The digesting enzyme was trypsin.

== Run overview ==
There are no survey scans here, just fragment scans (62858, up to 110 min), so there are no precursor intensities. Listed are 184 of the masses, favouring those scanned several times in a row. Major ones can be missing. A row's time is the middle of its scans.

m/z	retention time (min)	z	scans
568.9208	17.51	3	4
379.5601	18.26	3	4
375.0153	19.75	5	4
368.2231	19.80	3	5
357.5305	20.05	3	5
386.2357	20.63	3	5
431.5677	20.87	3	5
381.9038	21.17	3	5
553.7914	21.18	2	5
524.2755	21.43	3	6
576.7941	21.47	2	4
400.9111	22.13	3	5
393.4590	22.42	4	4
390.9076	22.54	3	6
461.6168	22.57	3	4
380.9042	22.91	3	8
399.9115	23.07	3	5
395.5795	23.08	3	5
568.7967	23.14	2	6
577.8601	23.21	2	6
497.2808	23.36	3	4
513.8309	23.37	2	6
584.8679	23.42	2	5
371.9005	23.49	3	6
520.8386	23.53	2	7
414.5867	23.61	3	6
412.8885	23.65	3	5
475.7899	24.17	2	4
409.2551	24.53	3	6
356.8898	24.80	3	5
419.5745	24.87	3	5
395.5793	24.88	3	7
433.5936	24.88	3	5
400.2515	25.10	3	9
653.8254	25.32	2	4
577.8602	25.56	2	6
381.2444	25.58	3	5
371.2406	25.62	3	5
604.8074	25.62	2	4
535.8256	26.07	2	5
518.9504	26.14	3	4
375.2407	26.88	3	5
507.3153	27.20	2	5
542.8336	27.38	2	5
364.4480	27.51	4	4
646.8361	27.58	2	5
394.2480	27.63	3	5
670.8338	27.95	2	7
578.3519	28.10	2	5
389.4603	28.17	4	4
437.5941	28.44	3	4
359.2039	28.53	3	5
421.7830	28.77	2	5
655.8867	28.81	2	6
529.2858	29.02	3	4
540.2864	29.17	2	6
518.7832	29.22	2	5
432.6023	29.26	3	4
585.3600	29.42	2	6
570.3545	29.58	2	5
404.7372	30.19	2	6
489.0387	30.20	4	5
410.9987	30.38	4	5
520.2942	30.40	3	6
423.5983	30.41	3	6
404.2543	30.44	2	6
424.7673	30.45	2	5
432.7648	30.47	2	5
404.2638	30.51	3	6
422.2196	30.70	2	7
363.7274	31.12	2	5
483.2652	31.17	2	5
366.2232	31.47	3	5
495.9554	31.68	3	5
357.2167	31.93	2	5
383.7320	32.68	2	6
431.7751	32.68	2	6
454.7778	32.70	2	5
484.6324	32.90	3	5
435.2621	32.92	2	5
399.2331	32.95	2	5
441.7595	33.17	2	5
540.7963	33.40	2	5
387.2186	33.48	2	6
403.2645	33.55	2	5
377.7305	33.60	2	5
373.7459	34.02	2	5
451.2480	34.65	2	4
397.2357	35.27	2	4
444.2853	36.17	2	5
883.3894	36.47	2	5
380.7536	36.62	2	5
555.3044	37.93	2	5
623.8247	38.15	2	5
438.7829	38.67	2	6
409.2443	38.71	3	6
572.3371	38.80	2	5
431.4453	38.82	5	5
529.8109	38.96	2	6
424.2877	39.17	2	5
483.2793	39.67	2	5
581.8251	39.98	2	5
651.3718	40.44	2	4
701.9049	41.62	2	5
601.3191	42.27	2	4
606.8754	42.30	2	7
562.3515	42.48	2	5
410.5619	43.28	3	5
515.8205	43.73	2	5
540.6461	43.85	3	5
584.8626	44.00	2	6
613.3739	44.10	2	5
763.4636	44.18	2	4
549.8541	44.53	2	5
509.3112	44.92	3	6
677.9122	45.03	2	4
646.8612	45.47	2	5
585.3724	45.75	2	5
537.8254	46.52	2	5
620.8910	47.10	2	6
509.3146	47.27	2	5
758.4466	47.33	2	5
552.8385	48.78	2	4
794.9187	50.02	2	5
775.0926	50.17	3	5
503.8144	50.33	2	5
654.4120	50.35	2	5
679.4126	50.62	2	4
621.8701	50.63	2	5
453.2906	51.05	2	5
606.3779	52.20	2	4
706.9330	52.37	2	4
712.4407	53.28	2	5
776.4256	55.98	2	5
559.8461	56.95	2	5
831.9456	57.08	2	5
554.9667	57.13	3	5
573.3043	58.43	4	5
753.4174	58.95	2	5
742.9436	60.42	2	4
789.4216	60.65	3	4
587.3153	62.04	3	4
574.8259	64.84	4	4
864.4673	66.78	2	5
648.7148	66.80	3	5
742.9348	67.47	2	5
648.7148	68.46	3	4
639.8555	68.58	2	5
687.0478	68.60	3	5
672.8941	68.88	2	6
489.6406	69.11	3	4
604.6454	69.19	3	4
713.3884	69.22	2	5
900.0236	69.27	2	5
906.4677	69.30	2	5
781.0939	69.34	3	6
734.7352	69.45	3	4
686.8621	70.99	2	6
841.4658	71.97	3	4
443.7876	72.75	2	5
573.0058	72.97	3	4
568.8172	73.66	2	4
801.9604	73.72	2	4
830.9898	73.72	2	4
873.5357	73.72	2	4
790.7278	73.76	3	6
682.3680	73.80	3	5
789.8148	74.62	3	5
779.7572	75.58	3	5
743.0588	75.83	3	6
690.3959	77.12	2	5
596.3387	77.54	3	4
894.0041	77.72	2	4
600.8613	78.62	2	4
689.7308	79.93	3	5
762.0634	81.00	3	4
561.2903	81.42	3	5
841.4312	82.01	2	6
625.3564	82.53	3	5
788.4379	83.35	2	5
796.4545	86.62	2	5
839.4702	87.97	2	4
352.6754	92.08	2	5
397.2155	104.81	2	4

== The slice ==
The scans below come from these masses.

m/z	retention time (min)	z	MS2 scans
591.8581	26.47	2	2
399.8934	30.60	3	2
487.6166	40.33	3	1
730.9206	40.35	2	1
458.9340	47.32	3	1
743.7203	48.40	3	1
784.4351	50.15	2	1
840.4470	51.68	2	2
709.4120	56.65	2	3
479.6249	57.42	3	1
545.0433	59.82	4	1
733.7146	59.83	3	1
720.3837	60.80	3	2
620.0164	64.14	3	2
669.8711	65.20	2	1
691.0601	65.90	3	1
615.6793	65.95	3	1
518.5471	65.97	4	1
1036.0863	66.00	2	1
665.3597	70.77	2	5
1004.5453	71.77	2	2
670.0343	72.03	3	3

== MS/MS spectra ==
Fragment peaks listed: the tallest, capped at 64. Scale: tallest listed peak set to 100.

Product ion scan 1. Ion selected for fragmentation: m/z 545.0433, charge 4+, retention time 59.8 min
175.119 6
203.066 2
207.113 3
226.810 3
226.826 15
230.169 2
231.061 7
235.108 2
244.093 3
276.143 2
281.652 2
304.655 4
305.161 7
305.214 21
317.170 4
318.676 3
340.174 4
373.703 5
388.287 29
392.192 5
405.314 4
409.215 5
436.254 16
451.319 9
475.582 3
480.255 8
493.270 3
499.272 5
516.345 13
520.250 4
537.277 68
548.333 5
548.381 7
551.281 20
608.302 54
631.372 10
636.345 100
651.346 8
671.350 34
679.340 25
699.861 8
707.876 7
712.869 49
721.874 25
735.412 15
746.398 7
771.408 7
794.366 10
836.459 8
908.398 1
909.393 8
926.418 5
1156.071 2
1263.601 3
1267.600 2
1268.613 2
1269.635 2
Proposed peptide: [TMTpro]-MDGADDK[TMTpro]TVVGASFR
Assignment confidence: almost certain
Peak identities: 175.119 is y1, 409.215 is y3, 480.255 is y4, 537.277 is y5, 636.345 is y6, 318.676 is y6^2+, 735.412 is y7, 836.459 is y8, 436.254 is b1, 551.281 is b2, 608.302 is b3, 679.340 is b4, 794.366 is b5, 909.393 is b6, 671.350 is b7^2+, 721.874 is b8^2+, 771.408 is b9^2+, 305.161 is y2-NH3, 392.192 is y3-NH3, 520.250 is y5-NH3, 712.869 is b8-H2O^2+, 651.346 is a4, 203.066 is int DD-CO, 207.113 is int SF-CO, 231.061 is int DD, 235.108 is int SF, 244.093 is int DGA, 548.333 is int DK[TMTpro], 305.214 is intact tag

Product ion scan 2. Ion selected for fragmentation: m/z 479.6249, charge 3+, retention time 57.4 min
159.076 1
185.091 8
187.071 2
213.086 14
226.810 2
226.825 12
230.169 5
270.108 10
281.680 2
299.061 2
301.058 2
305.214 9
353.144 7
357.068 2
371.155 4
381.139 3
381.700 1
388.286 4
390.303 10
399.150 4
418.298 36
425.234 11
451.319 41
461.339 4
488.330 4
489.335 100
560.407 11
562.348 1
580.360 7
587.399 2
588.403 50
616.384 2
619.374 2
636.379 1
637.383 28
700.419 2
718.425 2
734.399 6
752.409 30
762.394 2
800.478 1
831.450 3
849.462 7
Proposed peptide: [TMTpro]-IAVPDGEK[TMTpro]
Assignment confidence: almost certain
Peak identities: 451.319 is y1, 580.360 is y2, 637.383 is y3, 752.409 is y4, 849.462 is y5, 425.234 is y5^2+, 418.298 is b1, 489.335 is b2, 588.403 is b3, 800.478 is b5, 562.348 is y2-H2O, 281.680 is y2-H2O^2+, 619.374 is y3-H2O, 734.399 is y4-H2O, 831.450 is y5-H2O, 390.303 is a1, 461.339 is a2, 560.407 is a3, 159.076 is int GE-CO, 185.091 is int PD-CO, 187.071 is int GE, 213.086 is int PD, 270.108 is int PDG, 399.150 is int PDGE, 305.214 is intact tag

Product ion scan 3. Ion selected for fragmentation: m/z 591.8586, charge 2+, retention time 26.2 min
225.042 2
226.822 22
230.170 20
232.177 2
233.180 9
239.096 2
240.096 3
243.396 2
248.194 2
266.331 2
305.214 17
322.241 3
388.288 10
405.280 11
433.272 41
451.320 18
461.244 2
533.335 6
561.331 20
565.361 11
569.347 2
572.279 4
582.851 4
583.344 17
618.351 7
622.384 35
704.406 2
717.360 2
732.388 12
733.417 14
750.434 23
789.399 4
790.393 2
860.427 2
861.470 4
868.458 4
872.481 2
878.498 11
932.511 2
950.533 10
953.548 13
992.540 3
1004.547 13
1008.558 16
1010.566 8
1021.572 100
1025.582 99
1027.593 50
Proposed peptide: unknown

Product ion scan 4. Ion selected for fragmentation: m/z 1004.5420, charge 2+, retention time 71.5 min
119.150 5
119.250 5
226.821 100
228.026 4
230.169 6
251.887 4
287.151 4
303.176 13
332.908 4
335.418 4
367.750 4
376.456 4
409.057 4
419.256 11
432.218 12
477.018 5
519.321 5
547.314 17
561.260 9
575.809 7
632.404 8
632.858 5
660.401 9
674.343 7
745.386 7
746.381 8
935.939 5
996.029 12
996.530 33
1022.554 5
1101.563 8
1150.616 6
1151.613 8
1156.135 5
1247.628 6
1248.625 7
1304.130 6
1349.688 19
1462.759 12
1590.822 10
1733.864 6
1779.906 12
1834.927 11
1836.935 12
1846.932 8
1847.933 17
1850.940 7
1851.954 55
Proposed peptide: [TMTpro]-NQLTFNQIALEEAGR
Assignment confidence: almost certain
Peak identities: 303.176 is y3, 432.218 is y4, 561.260 is y5, 674.343 is y6, 745.386 is y7, 1247.628 is y11, 419.256 is b1, 547.314 is b2, 660.401 is b3, 1022.554 is b6, 1150.616 is b7, 519.321 is a2, 632.404 is a3, 996.029 is precursor-NH3^2+, 1151.613 is b7 iso1, 1248.625 is y11 iso1

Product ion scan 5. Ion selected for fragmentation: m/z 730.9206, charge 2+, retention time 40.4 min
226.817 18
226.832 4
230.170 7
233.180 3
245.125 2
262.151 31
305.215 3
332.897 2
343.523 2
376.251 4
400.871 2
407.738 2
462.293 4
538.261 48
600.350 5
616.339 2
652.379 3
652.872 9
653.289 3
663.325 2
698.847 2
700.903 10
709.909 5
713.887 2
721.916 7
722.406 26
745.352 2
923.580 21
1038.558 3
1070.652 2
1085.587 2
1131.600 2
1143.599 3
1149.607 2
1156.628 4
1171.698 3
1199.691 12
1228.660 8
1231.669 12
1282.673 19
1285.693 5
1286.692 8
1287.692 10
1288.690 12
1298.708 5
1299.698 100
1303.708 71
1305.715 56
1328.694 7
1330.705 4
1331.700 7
Proposed peptide: [TMTpro]-AK[TMTpro]DFESR
Assignment confidence: almost certain
Peak identities: 262.151 is y2, 538.261 is y4, 653.289 is y5, 1085.587 is y6, 376.251 is b1, 923.580 is b3, 1070.652 is b4, 1199.691 is b5, 600.350 is b5^2+, 245.125 is y2-NH3, 1171.698 is a5, 721.916 is precursor-H2O^2+, 722.406 is precursor-NH3^2+, 305.215 is intact tag

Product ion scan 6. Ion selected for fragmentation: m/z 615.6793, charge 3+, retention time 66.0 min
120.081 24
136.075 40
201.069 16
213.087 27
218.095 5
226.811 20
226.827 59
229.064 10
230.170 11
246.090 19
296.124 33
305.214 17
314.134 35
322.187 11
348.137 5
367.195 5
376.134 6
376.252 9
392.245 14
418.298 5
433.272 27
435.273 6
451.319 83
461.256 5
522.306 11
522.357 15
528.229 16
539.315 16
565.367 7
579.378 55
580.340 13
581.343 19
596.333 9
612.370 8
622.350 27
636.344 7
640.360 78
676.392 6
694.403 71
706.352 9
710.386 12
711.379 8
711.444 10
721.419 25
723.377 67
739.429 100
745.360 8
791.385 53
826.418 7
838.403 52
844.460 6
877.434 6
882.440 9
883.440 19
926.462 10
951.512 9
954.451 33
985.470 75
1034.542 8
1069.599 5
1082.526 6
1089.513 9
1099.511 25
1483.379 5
Proposed peptide: [TMTpro]-SFTVPDTVDGAK[TMTpro]
Assignment confidence: almost certain
Peak identities: 451.319 is y1, 522.357 is y2, 579.378 is y3, 694.403 is y4, 392.245 is b1, 539.315 is b2, 640.360 is b3, 739.429 is b4, 951.512 is b6, 676.392 is y4-H2O, 622.350 is b3-H2O, 721.419 is b4-H2O, 1034.542 is b7-H2O, 612.370 is a3, 296.124 is int PDT-H2O, 314.134 is int PDT, 528.229 is int PDTVD, 120.081 is immonium F, 305.214 is intact tag

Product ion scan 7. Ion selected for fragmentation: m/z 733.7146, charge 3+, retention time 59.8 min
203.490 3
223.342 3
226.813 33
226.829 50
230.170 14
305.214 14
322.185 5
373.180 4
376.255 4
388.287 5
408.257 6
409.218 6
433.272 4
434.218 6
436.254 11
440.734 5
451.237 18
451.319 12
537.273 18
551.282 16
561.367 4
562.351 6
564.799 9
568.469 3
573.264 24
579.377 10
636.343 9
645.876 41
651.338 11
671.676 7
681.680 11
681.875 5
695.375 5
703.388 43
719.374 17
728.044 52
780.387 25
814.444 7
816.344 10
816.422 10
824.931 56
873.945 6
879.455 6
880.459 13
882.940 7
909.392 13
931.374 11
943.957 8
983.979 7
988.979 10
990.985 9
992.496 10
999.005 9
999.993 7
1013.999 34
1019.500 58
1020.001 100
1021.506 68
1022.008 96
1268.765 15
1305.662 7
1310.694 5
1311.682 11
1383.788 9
Compared with scan 1, the neutral mass is about 21.98 Da heavier. Shared peaks include that scan's b1, b2, y3, y5 and y6. Shifted by that mass: that scan's b5 to 816.344, b6 to 931.374.
Proposed peptide: [TMTpro]-MDGADDK[TMTpro]TVVGASFR with a sodium ion in place of a proton (+21.982 Da); the site is not settled
Assignment confidence: highly likely
Peak identities: 322.185 is y2, 409.218 is y3, 537.273 is y5, 636.343 is y6, 1268.765 is y9, 1383.788 is y10, 824.931 is y13^2+, 436.254 is b1, 551.282 is b2, 816.344 is b5, 931.374 is b6, 816.422 is y13-NH3^2+, 873.945 is y14-NH3^2+, 408.257 is a1, 728.044 is precursor-NH3^3+, 305.214 is intact tag

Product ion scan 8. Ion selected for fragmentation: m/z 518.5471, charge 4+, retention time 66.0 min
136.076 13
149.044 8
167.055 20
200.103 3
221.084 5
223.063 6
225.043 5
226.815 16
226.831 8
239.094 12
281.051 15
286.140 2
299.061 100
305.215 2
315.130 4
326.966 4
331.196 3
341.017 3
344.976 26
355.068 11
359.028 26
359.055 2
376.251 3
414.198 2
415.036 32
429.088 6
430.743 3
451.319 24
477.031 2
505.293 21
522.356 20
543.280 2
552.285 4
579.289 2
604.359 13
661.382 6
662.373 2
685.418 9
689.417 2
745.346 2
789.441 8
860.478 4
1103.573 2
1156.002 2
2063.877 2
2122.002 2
Proposed peptide: [TMTpro]-AEVGQAQDLGIYAK[TMTpro]
Assignment confidence: almost certain
Peak identities: 451.319 is y1, 522.356 is y2, 685.418 is y3, 376.251 is b1, 505.293 is b2, 604.359 is b3, 661.382 is b4, 789.441 is b5, 860.478 is b6, 1103.573 is b8, 286.140 is int EVG, 315.130 is int AQD, 414.198 is int EVGQ, 136.076 is immonium Y, 305.215 is intact tag

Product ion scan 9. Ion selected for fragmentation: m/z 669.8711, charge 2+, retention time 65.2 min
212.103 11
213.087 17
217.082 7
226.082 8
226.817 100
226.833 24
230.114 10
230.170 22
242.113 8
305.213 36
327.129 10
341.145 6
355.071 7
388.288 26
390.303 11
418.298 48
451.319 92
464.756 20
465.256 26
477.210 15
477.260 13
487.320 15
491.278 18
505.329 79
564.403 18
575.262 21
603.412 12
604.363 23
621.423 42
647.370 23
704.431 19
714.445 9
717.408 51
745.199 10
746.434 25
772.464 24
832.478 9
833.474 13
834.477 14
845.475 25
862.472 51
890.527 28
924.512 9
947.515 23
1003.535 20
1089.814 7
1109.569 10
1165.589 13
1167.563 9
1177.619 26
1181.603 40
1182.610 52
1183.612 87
Proposed peptide: no confident match

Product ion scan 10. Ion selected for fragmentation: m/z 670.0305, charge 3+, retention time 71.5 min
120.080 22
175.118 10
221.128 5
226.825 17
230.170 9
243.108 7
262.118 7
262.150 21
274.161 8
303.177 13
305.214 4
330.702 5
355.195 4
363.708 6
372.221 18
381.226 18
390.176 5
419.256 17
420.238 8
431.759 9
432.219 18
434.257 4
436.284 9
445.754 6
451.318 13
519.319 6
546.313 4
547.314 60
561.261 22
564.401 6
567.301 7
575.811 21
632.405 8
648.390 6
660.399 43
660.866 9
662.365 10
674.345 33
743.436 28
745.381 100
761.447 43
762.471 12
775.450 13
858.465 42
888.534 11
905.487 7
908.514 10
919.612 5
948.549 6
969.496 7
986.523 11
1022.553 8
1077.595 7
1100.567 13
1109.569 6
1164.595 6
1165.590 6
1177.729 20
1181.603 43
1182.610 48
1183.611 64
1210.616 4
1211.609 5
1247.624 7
The same neutral mass as scan 4, at another charge and at about the same time. The peaks in common include scan 4's b3, b6, y3, y4, y5, y6, y7 and y11.
Proposed peptide: [TMTpro]-NQLTFNQIALEEAGR
Assignment confidence: almost certain
Peak identities: 175.118 is y1, 303.177 is y3, 432.219 is y4, 561.261 is y5, 674.345 is y6, 745.381 is y7, 858.465 is y8, 986.523 is y9, 1100.567 is y10, 1247.624 is y11, 419.256 is b1, 547.314 is b2, 660.399 is b3, 761.447 is b4, 908.514 is b5, 1022.553 is b6, 969.496 is y9-NH3, 743.436 is b4-H2O, 519.319 is a2, 632.405 is a3, 243.108 is int NQ, 262.118 is int FN, 390.176 is int FNQ, 120.080 is immonium F, 305.214 is intact tag

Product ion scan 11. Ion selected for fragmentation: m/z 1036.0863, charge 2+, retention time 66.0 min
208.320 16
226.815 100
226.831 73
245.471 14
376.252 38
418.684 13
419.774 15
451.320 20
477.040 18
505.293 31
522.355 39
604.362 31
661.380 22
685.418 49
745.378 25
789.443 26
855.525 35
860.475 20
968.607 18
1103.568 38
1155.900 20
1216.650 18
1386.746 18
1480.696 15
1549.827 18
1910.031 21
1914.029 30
The same neutral mass as scan 8, at another charge and at about the same time. Recurring here: scan 8's b3, b4, b5, b6, b8, y1, y2 and y3.
Proposed peptide: [TMTpro]-AEVGQAQDLGIYAK[TMTpro]
Assignment confidence: almost certain
Peak identities: 451.320 is y1, 522.355 is y2, 685.418 is y3, 855.525 is y5, 968.607 is y6, 376.252 is b1, 505.293 is b2, 604.362 is b3, 661.380 is b4, 789.443 is b5, 860.475 is b6, 1103.568 is b8, 1216.650 is b9, 1386.746 is b11, 1549.827 is b12

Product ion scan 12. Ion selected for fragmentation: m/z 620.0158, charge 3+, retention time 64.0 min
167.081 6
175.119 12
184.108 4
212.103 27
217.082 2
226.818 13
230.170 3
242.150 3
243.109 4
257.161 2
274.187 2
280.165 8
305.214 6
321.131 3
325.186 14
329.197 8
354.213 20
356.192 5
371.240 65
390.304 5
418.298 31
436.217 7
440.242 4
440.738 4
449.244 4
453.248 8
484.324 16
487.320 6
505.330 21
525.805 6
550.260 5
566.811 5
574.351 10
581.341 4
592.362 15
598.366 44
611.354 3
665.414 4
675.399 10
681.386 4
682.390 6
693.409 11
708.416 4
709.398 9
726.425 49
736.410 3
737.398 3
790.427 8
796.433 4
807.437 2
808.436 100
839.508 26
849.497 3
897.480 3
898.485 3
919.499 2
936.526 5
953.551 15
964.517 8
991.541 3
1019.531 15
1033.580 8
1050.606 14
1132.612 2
Proposed peptide: [TMTpro]-LSSTDPNLQNIPVR
Assignment confidence: almost certain
Peak identities: 175.119 is y1, 274.187 is y2, 371.240 is y3, 484.324 is y4, 598.366 is y5, 726.425 is y6, 839.508 is y7, 953.551 is y8, 1050.606 is y9, 525.805 is y9^2+, 418.298 is b1, 505.330 is b2, 592.362 is b3, 693.409 is b4, 808.436 is b5, 1019.531 is b7, 1132.612 is b8, 257.161 is y2-NH3, 354.213 is y3-NH3, 581.341 is y5-NH3, 709.398 is y6-NH3, 936.526 is y8-NH3, 1033.580 is y9-NH3, 487.320 is b2-H2O, 574.351 is b3-H2O, 675.399 is b4-H2O, 790.427 is b5-H2O, 390.304 is a1, 665.414 is a4, 991.541 is a7, 184.108 is int PN-CO, 212.103 is int PN, 217.082 is int TD, 242.150 is int LQ, 243.109 is int QN, 325.186 is int PNL, 356.192 is int NLQ, 453.248 is int PNLQ, 305.214 is intact tag

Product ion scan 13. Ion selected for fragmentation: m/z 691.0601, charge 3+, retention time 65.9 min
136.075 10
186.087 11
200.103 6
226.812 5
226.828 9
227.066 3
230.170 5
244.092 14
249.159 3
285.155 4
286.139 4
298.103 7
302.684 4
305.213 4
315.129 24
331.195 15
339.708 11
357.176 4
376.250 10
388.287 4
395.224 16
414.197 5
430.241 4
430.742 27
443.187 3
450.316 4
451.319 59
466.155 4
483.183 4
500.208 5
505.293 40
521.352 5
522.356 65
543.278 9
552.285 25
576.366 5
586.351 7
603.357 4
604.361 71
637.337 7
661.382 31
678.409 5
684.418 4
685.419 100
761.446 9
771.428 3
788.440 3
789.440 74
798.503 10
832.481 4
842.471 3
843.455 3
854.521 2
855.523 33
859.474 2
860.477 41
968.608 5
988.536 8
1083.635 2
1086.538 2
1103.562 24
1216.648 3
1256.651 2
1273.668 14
The same neutral mass as scan 11, in a different charge state and at about the same time. Recurring here: scan 11's b6, b8, b9, y1, y2, y3, y5 and y6.
Proposed peptide: [TMTpro]-AEVGQAQDLGIYAK[TMTpro]
Assignment confidence: almost certain
Peak identities: 451.319 is y1, 522.356 is y2, 685.419 is y3, 798.503 is y4, 855.523 is y5, 968.608 is y6, 1083.635 is y7, 376.250 is b1, 505.293 is b2, 604.361 is b3, 661.382 is b4, 789.440 is b5, 860.477 is b6, 988.536 is b7, 1103.562 is b8, 1216.648 is b9, 1273.668 is b10, 586.351 is b3-H2O, 771.428 is b5-H2O, 842.471 is b6-H2O, 843.455 is b6-NH3, 1086.538 is b8-NH3, 1256.651 is b10-NH3, 576.366 is a3, 761.446 is a5, 832.481 is a6, 186.087 is int GQ, 200.103 is int QA, 244.092 is int QD, 285.155 is int VGQ, 286.139 is int EVG, 315.129 is int AQD, 357.176 is int QDL, 414.197 is int EVGQ, 443.187 is int QAQD, 136.075 is immonium Y, 305.213 is intact tag

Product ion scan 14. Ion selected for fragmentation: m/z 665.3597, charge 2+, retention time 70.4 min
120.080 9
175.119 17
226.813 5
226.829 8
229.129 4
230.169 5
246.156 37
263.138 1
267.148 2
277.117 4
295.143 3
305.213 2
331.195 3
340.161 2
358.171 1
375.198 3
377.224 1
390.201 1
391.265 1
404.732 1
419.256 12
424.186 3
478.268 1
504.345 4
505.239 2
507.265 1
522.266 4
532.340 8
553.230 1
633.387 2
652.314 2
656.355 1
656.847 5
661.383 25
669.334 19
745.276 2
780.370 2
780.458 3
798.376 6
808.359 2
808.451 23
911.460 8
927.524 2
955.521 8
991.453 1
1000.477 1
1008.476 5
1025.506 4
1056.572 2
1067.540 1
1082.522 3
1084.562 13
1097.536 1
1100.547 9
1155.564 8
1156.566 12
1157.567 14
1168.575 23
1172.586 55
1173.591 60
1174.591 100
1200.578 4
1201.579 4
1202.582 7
Proposed peptide: [TMTpro]-NIEFFEAR
Assignment confidence: almost certain
Peak identities: 175.119 is y1, 246.156 is y2, 375.198 is y3, 522.266 is y4, 669.334 is y5, 798.376 is y6, 911.460 is y7, 419.256 is b1, 532.340 is b2, 661.383 is b3, 808.451 is b4, 955.521 is b5, 1084.562 is b6, 229.129 is y2-NH3, 358.171 is y3-NH3, 505.239 is y4-NH3, 652.314 is y5-NH3, 780.370 is y6-H2O, 1067.540 is b6-NH3, 391.265 is a1, 504.345 is a2, 633.387 is a3, 780.458 is a4, 927.524 is a5, 1056.572 is a6, 656.355 is precursor-H2O^2+, 656.847 is precursor-NH3^2+, 390.201 is int IEF, 424.186 is int EFF, 553.230 is int EFFE, 120.080 is immonium F, 305.213 is intact tag

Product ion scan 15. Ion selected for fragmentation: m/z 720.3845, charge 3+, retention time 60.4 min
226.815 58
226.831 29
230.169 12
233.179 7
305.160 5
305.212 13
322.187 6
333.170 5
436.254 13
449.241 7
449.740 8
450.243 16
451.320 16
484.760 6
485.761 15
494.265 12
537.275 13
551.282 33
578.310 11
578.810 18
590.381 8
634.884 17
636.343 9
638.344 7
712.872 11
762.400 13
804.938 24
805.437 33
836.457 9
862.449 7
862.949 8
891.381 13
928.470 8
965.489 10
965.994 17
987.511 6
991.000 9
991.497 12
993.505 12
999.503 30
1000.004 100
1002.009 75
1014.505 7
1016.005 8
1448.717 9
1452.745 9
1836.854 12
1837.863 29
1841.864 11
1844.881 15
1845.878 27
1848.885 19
Proposed peptide: [TMTpro]-MDGADD[Dehydrated]K[TMTpro]TVVGASFR
Assignment confidence: about even
Next best: [TMTpro]-MDGAD[Dehydrated]DK[TMTpro]TVVGASFR (about even)
Peak identities for the leading candidate: 322.187 is y2, 537.275 is y5, 636.343 is y6, 836.457 is y8, 634.884 is y9^2+, 804.938 is y13^2+, 862.449 is y14^2+, 436.254 is b1, 551.282 is b2, 891.381 is b6, 712.872 is b8^2+, 762.400 is b9^2+, 305.160 is y2-NH3, 305.212 is intact tag, 805.437 is y13^2+ iso1, 862.949 is y14^2+ iso1

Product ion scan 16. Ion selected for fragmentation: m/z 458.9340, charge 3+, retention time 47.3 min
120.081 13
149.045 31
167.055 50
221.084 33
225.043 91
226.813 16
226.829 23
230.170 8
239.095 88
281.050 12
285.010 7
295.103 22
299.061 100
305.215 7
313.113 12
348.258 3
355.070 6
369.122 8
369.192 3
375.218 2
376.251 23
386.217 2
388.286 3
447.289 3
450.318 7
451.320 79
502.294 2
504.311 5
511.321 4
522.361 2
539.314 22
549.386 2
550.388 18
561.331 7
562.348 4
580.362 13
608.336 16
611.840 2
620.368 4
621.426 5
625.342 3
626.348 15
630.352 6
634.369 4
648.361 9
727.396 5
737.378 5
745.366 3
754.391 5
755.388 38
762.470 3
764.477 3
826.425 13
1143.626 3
Proposed peptide: [TMTpro]-AAGGSFEK[TMTpro]
Assignment confidence: almost certain
Peak identities: 451.320 is y1, 580.362 is y2, 376.251 is b1, 447.289 is b2, 504.311 is b3, 561.331 is b4, 648.361 is b5, 562.348 is y2-H2O, 630.352 is b5-H2O, 348.258 is a1, 620.368 is a5, 120.081 is immonium F, 305.215 is intact tag

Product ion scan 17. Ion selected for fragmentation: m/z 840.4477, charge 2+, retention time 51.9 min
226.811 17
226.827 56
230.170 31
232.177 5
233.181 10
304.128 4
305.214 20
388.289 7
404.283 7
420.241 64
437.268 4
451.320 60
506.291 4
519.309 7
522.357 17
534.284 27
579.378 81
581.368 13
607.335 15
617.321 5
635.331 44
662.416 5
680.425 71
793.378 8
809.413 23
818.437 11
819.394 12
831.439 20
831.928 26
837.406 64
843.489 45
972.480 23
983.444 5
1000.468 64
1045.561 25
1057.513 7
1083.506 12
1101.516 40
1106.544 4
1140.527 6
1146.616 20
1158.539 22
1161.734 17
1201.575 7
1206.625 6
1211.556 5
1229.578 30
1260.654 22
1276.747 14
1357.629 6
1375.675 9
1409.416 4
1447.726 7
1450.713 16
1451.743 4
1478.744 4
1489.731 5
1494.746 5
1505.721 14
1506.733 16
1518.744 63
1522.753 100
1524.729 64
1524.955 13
Proposed peptide: [TMTpro]-DNTW[Oxidation]YTGAK[TMTpro]
Assignment confidence: highly likely
Peak identities: 451.320 is y1, 522.357 is y2, 579.378 is y3, 680.425 is y4, 843.489 is y5, 1045.561 is y6, 1146.616 is y7, 1260.654 is y8, 420.241 is b1, 534.284 is b2, 635.331 is b3, 837.406 is b4, 1000.468 is b5, 1101.516 is b6, 1158.539 is b7, 1229.578 is b8, 662.416 is y4-H2O, 617.321 is b3-H2O, 819.394 is b4-H2O, 983.444 is b5-NH3, 1083.506 is b6-H2O, 1140.527 is b7-H2O, 1211.556 is b8-H2O, 506.291 is a2, 607.335 is a3, 809.413 is a4, 972.480 is a5, 1201.575 is a8, 831.439 is precursor-H2O^2+, 831.928 is precursor-NH3^2+, 304.128 is int TW[Oxidation], 305.214 is intact tag

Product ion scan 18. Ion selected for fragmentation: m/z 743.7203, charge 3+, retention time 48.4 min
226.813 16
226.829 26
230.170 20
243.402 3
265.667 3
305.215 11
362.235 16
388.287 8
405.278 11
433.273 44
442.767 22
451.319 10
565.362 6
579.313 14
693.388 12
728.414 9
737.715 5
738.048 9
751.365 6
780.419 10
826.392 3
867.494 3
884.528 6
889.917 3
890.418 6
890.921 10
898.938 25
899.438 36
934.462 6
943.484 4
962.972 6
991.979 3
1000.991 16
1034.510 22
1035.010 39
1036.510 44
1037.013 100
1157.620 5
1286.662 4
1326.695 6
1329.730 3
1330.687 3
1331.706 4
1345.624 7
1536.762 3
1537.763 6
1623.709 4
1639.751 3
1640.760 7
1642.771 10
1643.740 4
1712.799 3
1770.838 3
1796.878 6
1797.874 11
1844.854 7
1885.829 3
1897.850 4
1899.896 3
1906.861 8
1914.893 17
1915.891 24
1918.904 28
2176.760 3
Proposed peptide: [TMTpro]-GAPYSYESADRYNK[TMTpro]
Assignment confidence: almost certain
Peak identities: 451.319 is y1, 565.362 is y2, 884.528 is y4, 442.767 is y4^2+, 1157.620 is y7, 579.313 is y7^2+, 1286.662 is y8, 1536.762 is y10, 1796.878 is y12, 898.938 is y12^2+, 934.462 is y13^2+, 362.235 is b1, 433.273 is b2, 693.388 is b4, 780.419 is b5, 943.484 is b6, 1345.624 is b10, 751.365 is b11^2+, 889.917 is b13^2+, 867.494 is y4-NH3, 890.418 is y12-NH3^2+, 405.278 is a2, 737.715 is precursor-H2O^3+, 738.048 is precursor-NH3^3+, 305.215 is intact tag, 890.921 is y12-NH3^2+ iso1, 899.438 is y12^2+ iso1, 1537.763 is y10 iso1, 1797.874 is y12 iso1

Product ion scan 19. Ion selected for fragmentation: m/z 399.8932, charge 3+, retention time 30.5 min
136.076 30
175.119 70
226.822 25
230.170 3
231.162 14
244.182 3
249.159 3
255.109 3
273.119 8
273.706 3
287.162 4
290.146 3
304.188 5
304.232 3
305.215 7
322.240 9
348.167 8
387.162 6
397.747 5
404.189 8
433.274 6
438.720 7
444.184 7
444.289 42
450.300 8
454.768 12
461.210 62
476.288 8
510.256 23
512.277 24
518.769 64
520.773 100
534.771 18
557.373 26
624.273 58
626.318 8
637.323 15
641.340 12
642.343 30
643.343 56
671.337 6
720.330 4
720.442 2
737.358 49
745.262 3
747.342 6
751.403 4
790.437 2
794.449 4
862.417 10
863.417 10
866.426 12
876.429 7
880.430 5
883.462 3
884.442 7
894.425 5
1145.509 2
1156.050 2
Proposed peptide: [TMTpro]-RLYGNDR
Assignment confidence: almost certain
Peak identities: 175.119 is y1, 290.146 is y2, 404.189 is y3, 461.210 is y4, 624.273 is y5, 737.358 is y6, 231.162 is b1^2+, 397.747 is b4^2+, 454.768 is b5^2+, 512.277 is b6^2+, 273.119 is y2-NH3, 387.162 is y3-NH3, 444.184 is y4-NH3, 720.330 is y6-NH3, 557.373 is b2-NH3, 720.442 is b3-NH3, 136.076 is immonium Y, 305.215 is intact tag

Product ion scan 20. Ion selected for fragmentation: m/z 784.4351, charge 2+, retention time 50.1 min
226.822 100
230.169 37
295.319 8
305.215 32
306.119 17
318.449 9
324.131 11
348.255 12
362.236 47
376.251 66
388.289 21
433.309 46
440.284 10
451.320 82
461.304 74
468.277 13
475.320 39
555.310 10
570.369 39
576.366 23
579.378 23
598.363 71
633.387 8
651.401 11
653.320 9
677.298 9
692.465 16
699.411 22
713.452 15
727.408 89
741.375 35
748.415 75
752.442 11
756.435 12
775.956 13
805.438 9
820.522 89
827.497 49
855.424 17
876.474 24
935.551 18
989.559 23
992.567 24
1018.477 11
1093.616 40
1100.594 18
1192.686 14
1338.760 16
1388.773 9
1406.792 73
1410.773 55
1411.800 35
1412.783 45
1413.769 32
Proposed peptide: [TMTpro]-YSAN[Deamidated]NYVK[TMTpro]
Assignment confidence: almost certain
Peak identities: 451.320 is y1, 713.452 is y3, 827.497 is y4, 1100.594 is y7, 468.277 is b1, 555.310 is b2, 741.375 is b4, 855.424 is b5, 1018.477 is b6, 433.309 is y1-H2O, 440.284 is a1, 305.215 is intact tag

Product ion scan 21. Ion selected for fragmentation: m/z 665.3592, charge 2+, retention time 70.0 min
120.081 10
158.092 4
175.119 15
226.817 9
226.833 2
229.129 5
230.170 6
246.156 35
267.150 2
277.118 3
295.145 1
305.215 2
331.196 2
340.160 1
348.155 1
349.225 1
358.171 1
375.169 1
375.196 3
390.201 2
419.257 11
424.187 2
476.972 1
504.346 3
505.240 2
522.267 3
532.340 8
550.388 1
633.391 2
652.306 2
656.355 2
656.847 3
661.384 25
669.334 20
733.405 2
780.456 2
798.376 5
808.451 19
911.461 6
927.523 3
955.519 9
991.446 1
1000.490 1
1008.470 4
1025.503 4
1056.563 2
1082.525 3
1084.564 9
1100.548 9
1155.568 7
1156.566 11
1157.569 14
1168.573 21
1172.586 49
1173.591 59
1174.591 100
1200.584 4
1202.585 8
The same precursor as scan 14 and at about the same time. Shared peaks include that scan's b6, y1, y2, y3, y4, y5, y6 and y7.
Proposed peptide: [TMTpro]-NIEFFEAR
Assignment confidence: almost certain
Peak identities: 175.119 is y1, 246.156 is y2, 375.196 is y3, 522.267 is y4, 669.334 is y5, 798.376 is y6, 911.461 is y7, 419.257 is b1, 532.340 is b2, 661.384 is b3, 808.451 is b4, 955.519 is b5, 1084.564 is b6, 158.092 is y1-NH3, 229.129 is y2-NH3, 358.171 is y3-NH3, 505.240 is y4-NH3, 652.306 is y5-NH3, 504.346 is a2, 633.391 is a3, 780.456 is a4, 927.523 is a5, 1056.563 is a6, 656.355 is precursor-H2O^2+, 656.847 is precursor-NH3^2+, 348.155 is int FEA, 390.201 is int IEF, 424.187 is int EFF, 120.081 is immonium F, 305.215 is intact tag

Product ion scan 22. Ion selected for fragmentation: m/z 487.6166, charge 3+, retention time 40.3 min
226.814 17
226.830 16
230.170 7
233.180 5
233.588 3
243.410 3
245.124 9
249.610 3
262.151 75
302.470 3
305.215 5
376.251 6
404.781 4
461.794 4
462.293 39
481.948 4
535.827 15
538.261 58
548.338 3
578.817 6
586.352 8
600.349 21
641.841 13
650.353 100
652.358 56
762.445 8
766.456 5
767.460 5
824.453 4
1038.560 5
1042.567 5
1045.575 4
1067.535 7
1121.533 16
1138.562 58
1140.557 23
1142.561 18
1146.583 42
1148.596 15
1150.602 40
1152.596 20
The same neutral mass as scan 5, at another charge and at about the same time. Shared peaks include scan 5's b1, b5^2+, y2 and y4.
Proposed peptide: [TMTpro]-AK[TMTpro]DFESR
Assignment confidence: highly likely
Peak identities: 262.151 is y2, 538.261 is y4, 376.251 is b1, 404.781 is b2^2+, 462.293 is b3^2+, 535.827 is b4^2+, 600.349 is b5^2+, 245.124 is y2-NH3, 305.215 is intact tag

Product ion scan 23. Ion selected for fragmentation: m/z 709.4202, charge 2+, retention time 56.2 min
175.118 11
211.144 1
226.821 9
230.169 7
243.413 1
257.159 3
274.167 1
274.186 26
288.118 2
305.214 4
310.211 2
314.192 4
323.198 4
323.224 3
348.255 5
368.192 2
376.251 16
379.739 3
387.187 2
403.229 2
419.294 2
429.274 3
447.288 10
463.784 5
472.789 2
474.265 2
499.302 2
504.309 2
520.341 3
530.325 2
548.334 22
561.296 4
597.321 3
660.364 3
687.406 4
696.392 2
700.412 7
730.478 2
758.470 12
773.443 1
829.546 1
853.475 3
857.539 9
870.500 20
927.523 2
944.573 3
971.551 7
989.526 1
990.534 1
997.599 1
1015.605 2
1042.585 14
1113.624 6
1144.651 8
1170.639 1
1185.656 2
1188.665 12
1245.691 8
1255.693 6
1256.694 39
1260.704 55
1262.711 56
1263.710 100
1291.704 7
Proposed peptide: [TMTpro]-AATPLVSAEVR
Assignment confidence: almost certain
Peak identities: 175.118 is y1, 274.186 is y2, 403.229 is y3, 474.265 is y4, 561.296 is y5, 660.364 is y6, 773.443 is y7, 870.500 is y8, 971.551 is y9, 1042.585 is y10, 376.251 is b1, 447.288 is b2, 548.334 is b3, 758.470 is b5, 857.539 is b6, 944.573 is b7, 1015.605 is b8, 1144.651 is b9, 257.159 is y2-NH3, 853.475 is y8-NH3, 429.274 is b2-H2O, 530.325 is b3-H2O, 997.599 is b8-H2O, 348.255 is a1, 419.294 is a2, 520.341 is a3, 730.478 is a5, 829.546 is a6, 700.412 is precursor-H2O^2+, 288.118 is int SAE, 310.211 is int PLV, 387.187 is int VSAE, 597.321 is int PLVSAE, 305.214 is intact tag

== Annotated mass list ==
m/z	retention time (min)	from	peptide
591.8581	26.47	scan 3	unlabelled
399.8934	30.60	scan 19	[TMTpro]-RLYGNDR
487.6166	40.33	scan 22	[TMTpro]-AK[TMTpro]DFESR
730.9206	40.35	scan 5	[TMTpro]-AK[TMTpro]DFESR
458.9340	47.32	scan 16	[TMTpro]-AAGGSFEK[TMTpro]
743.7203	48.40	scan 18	[TMTpro]-GAPYSYESADRYNK[TMTpro]
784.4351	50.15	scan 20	[TMTpro]-YSAN[Deamidated]NYVK[TMTpro]
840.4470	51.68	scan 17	[TMTpro]-DNTW[Oxidation]YTGAK[TMTpro]
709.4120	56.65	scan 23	[TMTpro]-AATPLVSAEVR
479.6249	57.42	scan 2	[TMTpro]-IAVPDGEK[TMTpro]
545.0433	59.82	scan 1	[TMTpro]-MDGADDK[TMTpro]TVVGASFR
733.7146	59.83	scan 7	[TMTpro]-MDGADDK[TMTpro]TVVGASFR with a sodium ion in place of a proton (+21.982 Da); the site is not settled
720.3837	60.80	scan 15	[TMTpro]-MDGADD[Dehydrated]K[TMTpro]TVVGASFR (site uncertain)
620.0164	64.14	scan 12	[TMTpro]-LSSTDPNLQNIPVR
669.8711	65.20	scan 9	unlabelled
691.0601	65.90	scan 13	[TMTpro]-AEVGQAQDLGIYAK[TMTpro]
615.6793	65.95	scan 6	[TMTpro]-SFTVPDTVDGAK[TMTpro]
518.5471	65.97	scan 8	[TMTpro]-AEVGQAQDLGIYAK[TMTpro]
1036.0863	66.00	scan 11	[TMTpro]-AEVGQAQDLGIYAK[TMTpro]
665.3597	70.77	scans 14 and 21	[TMTpro]-NIEFFEAR
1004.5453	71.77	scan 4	[TMTpro]-NQLTFNQIALEEAGR
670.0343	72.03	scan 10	[TMTpro]-NQLTFNQIALEEAGR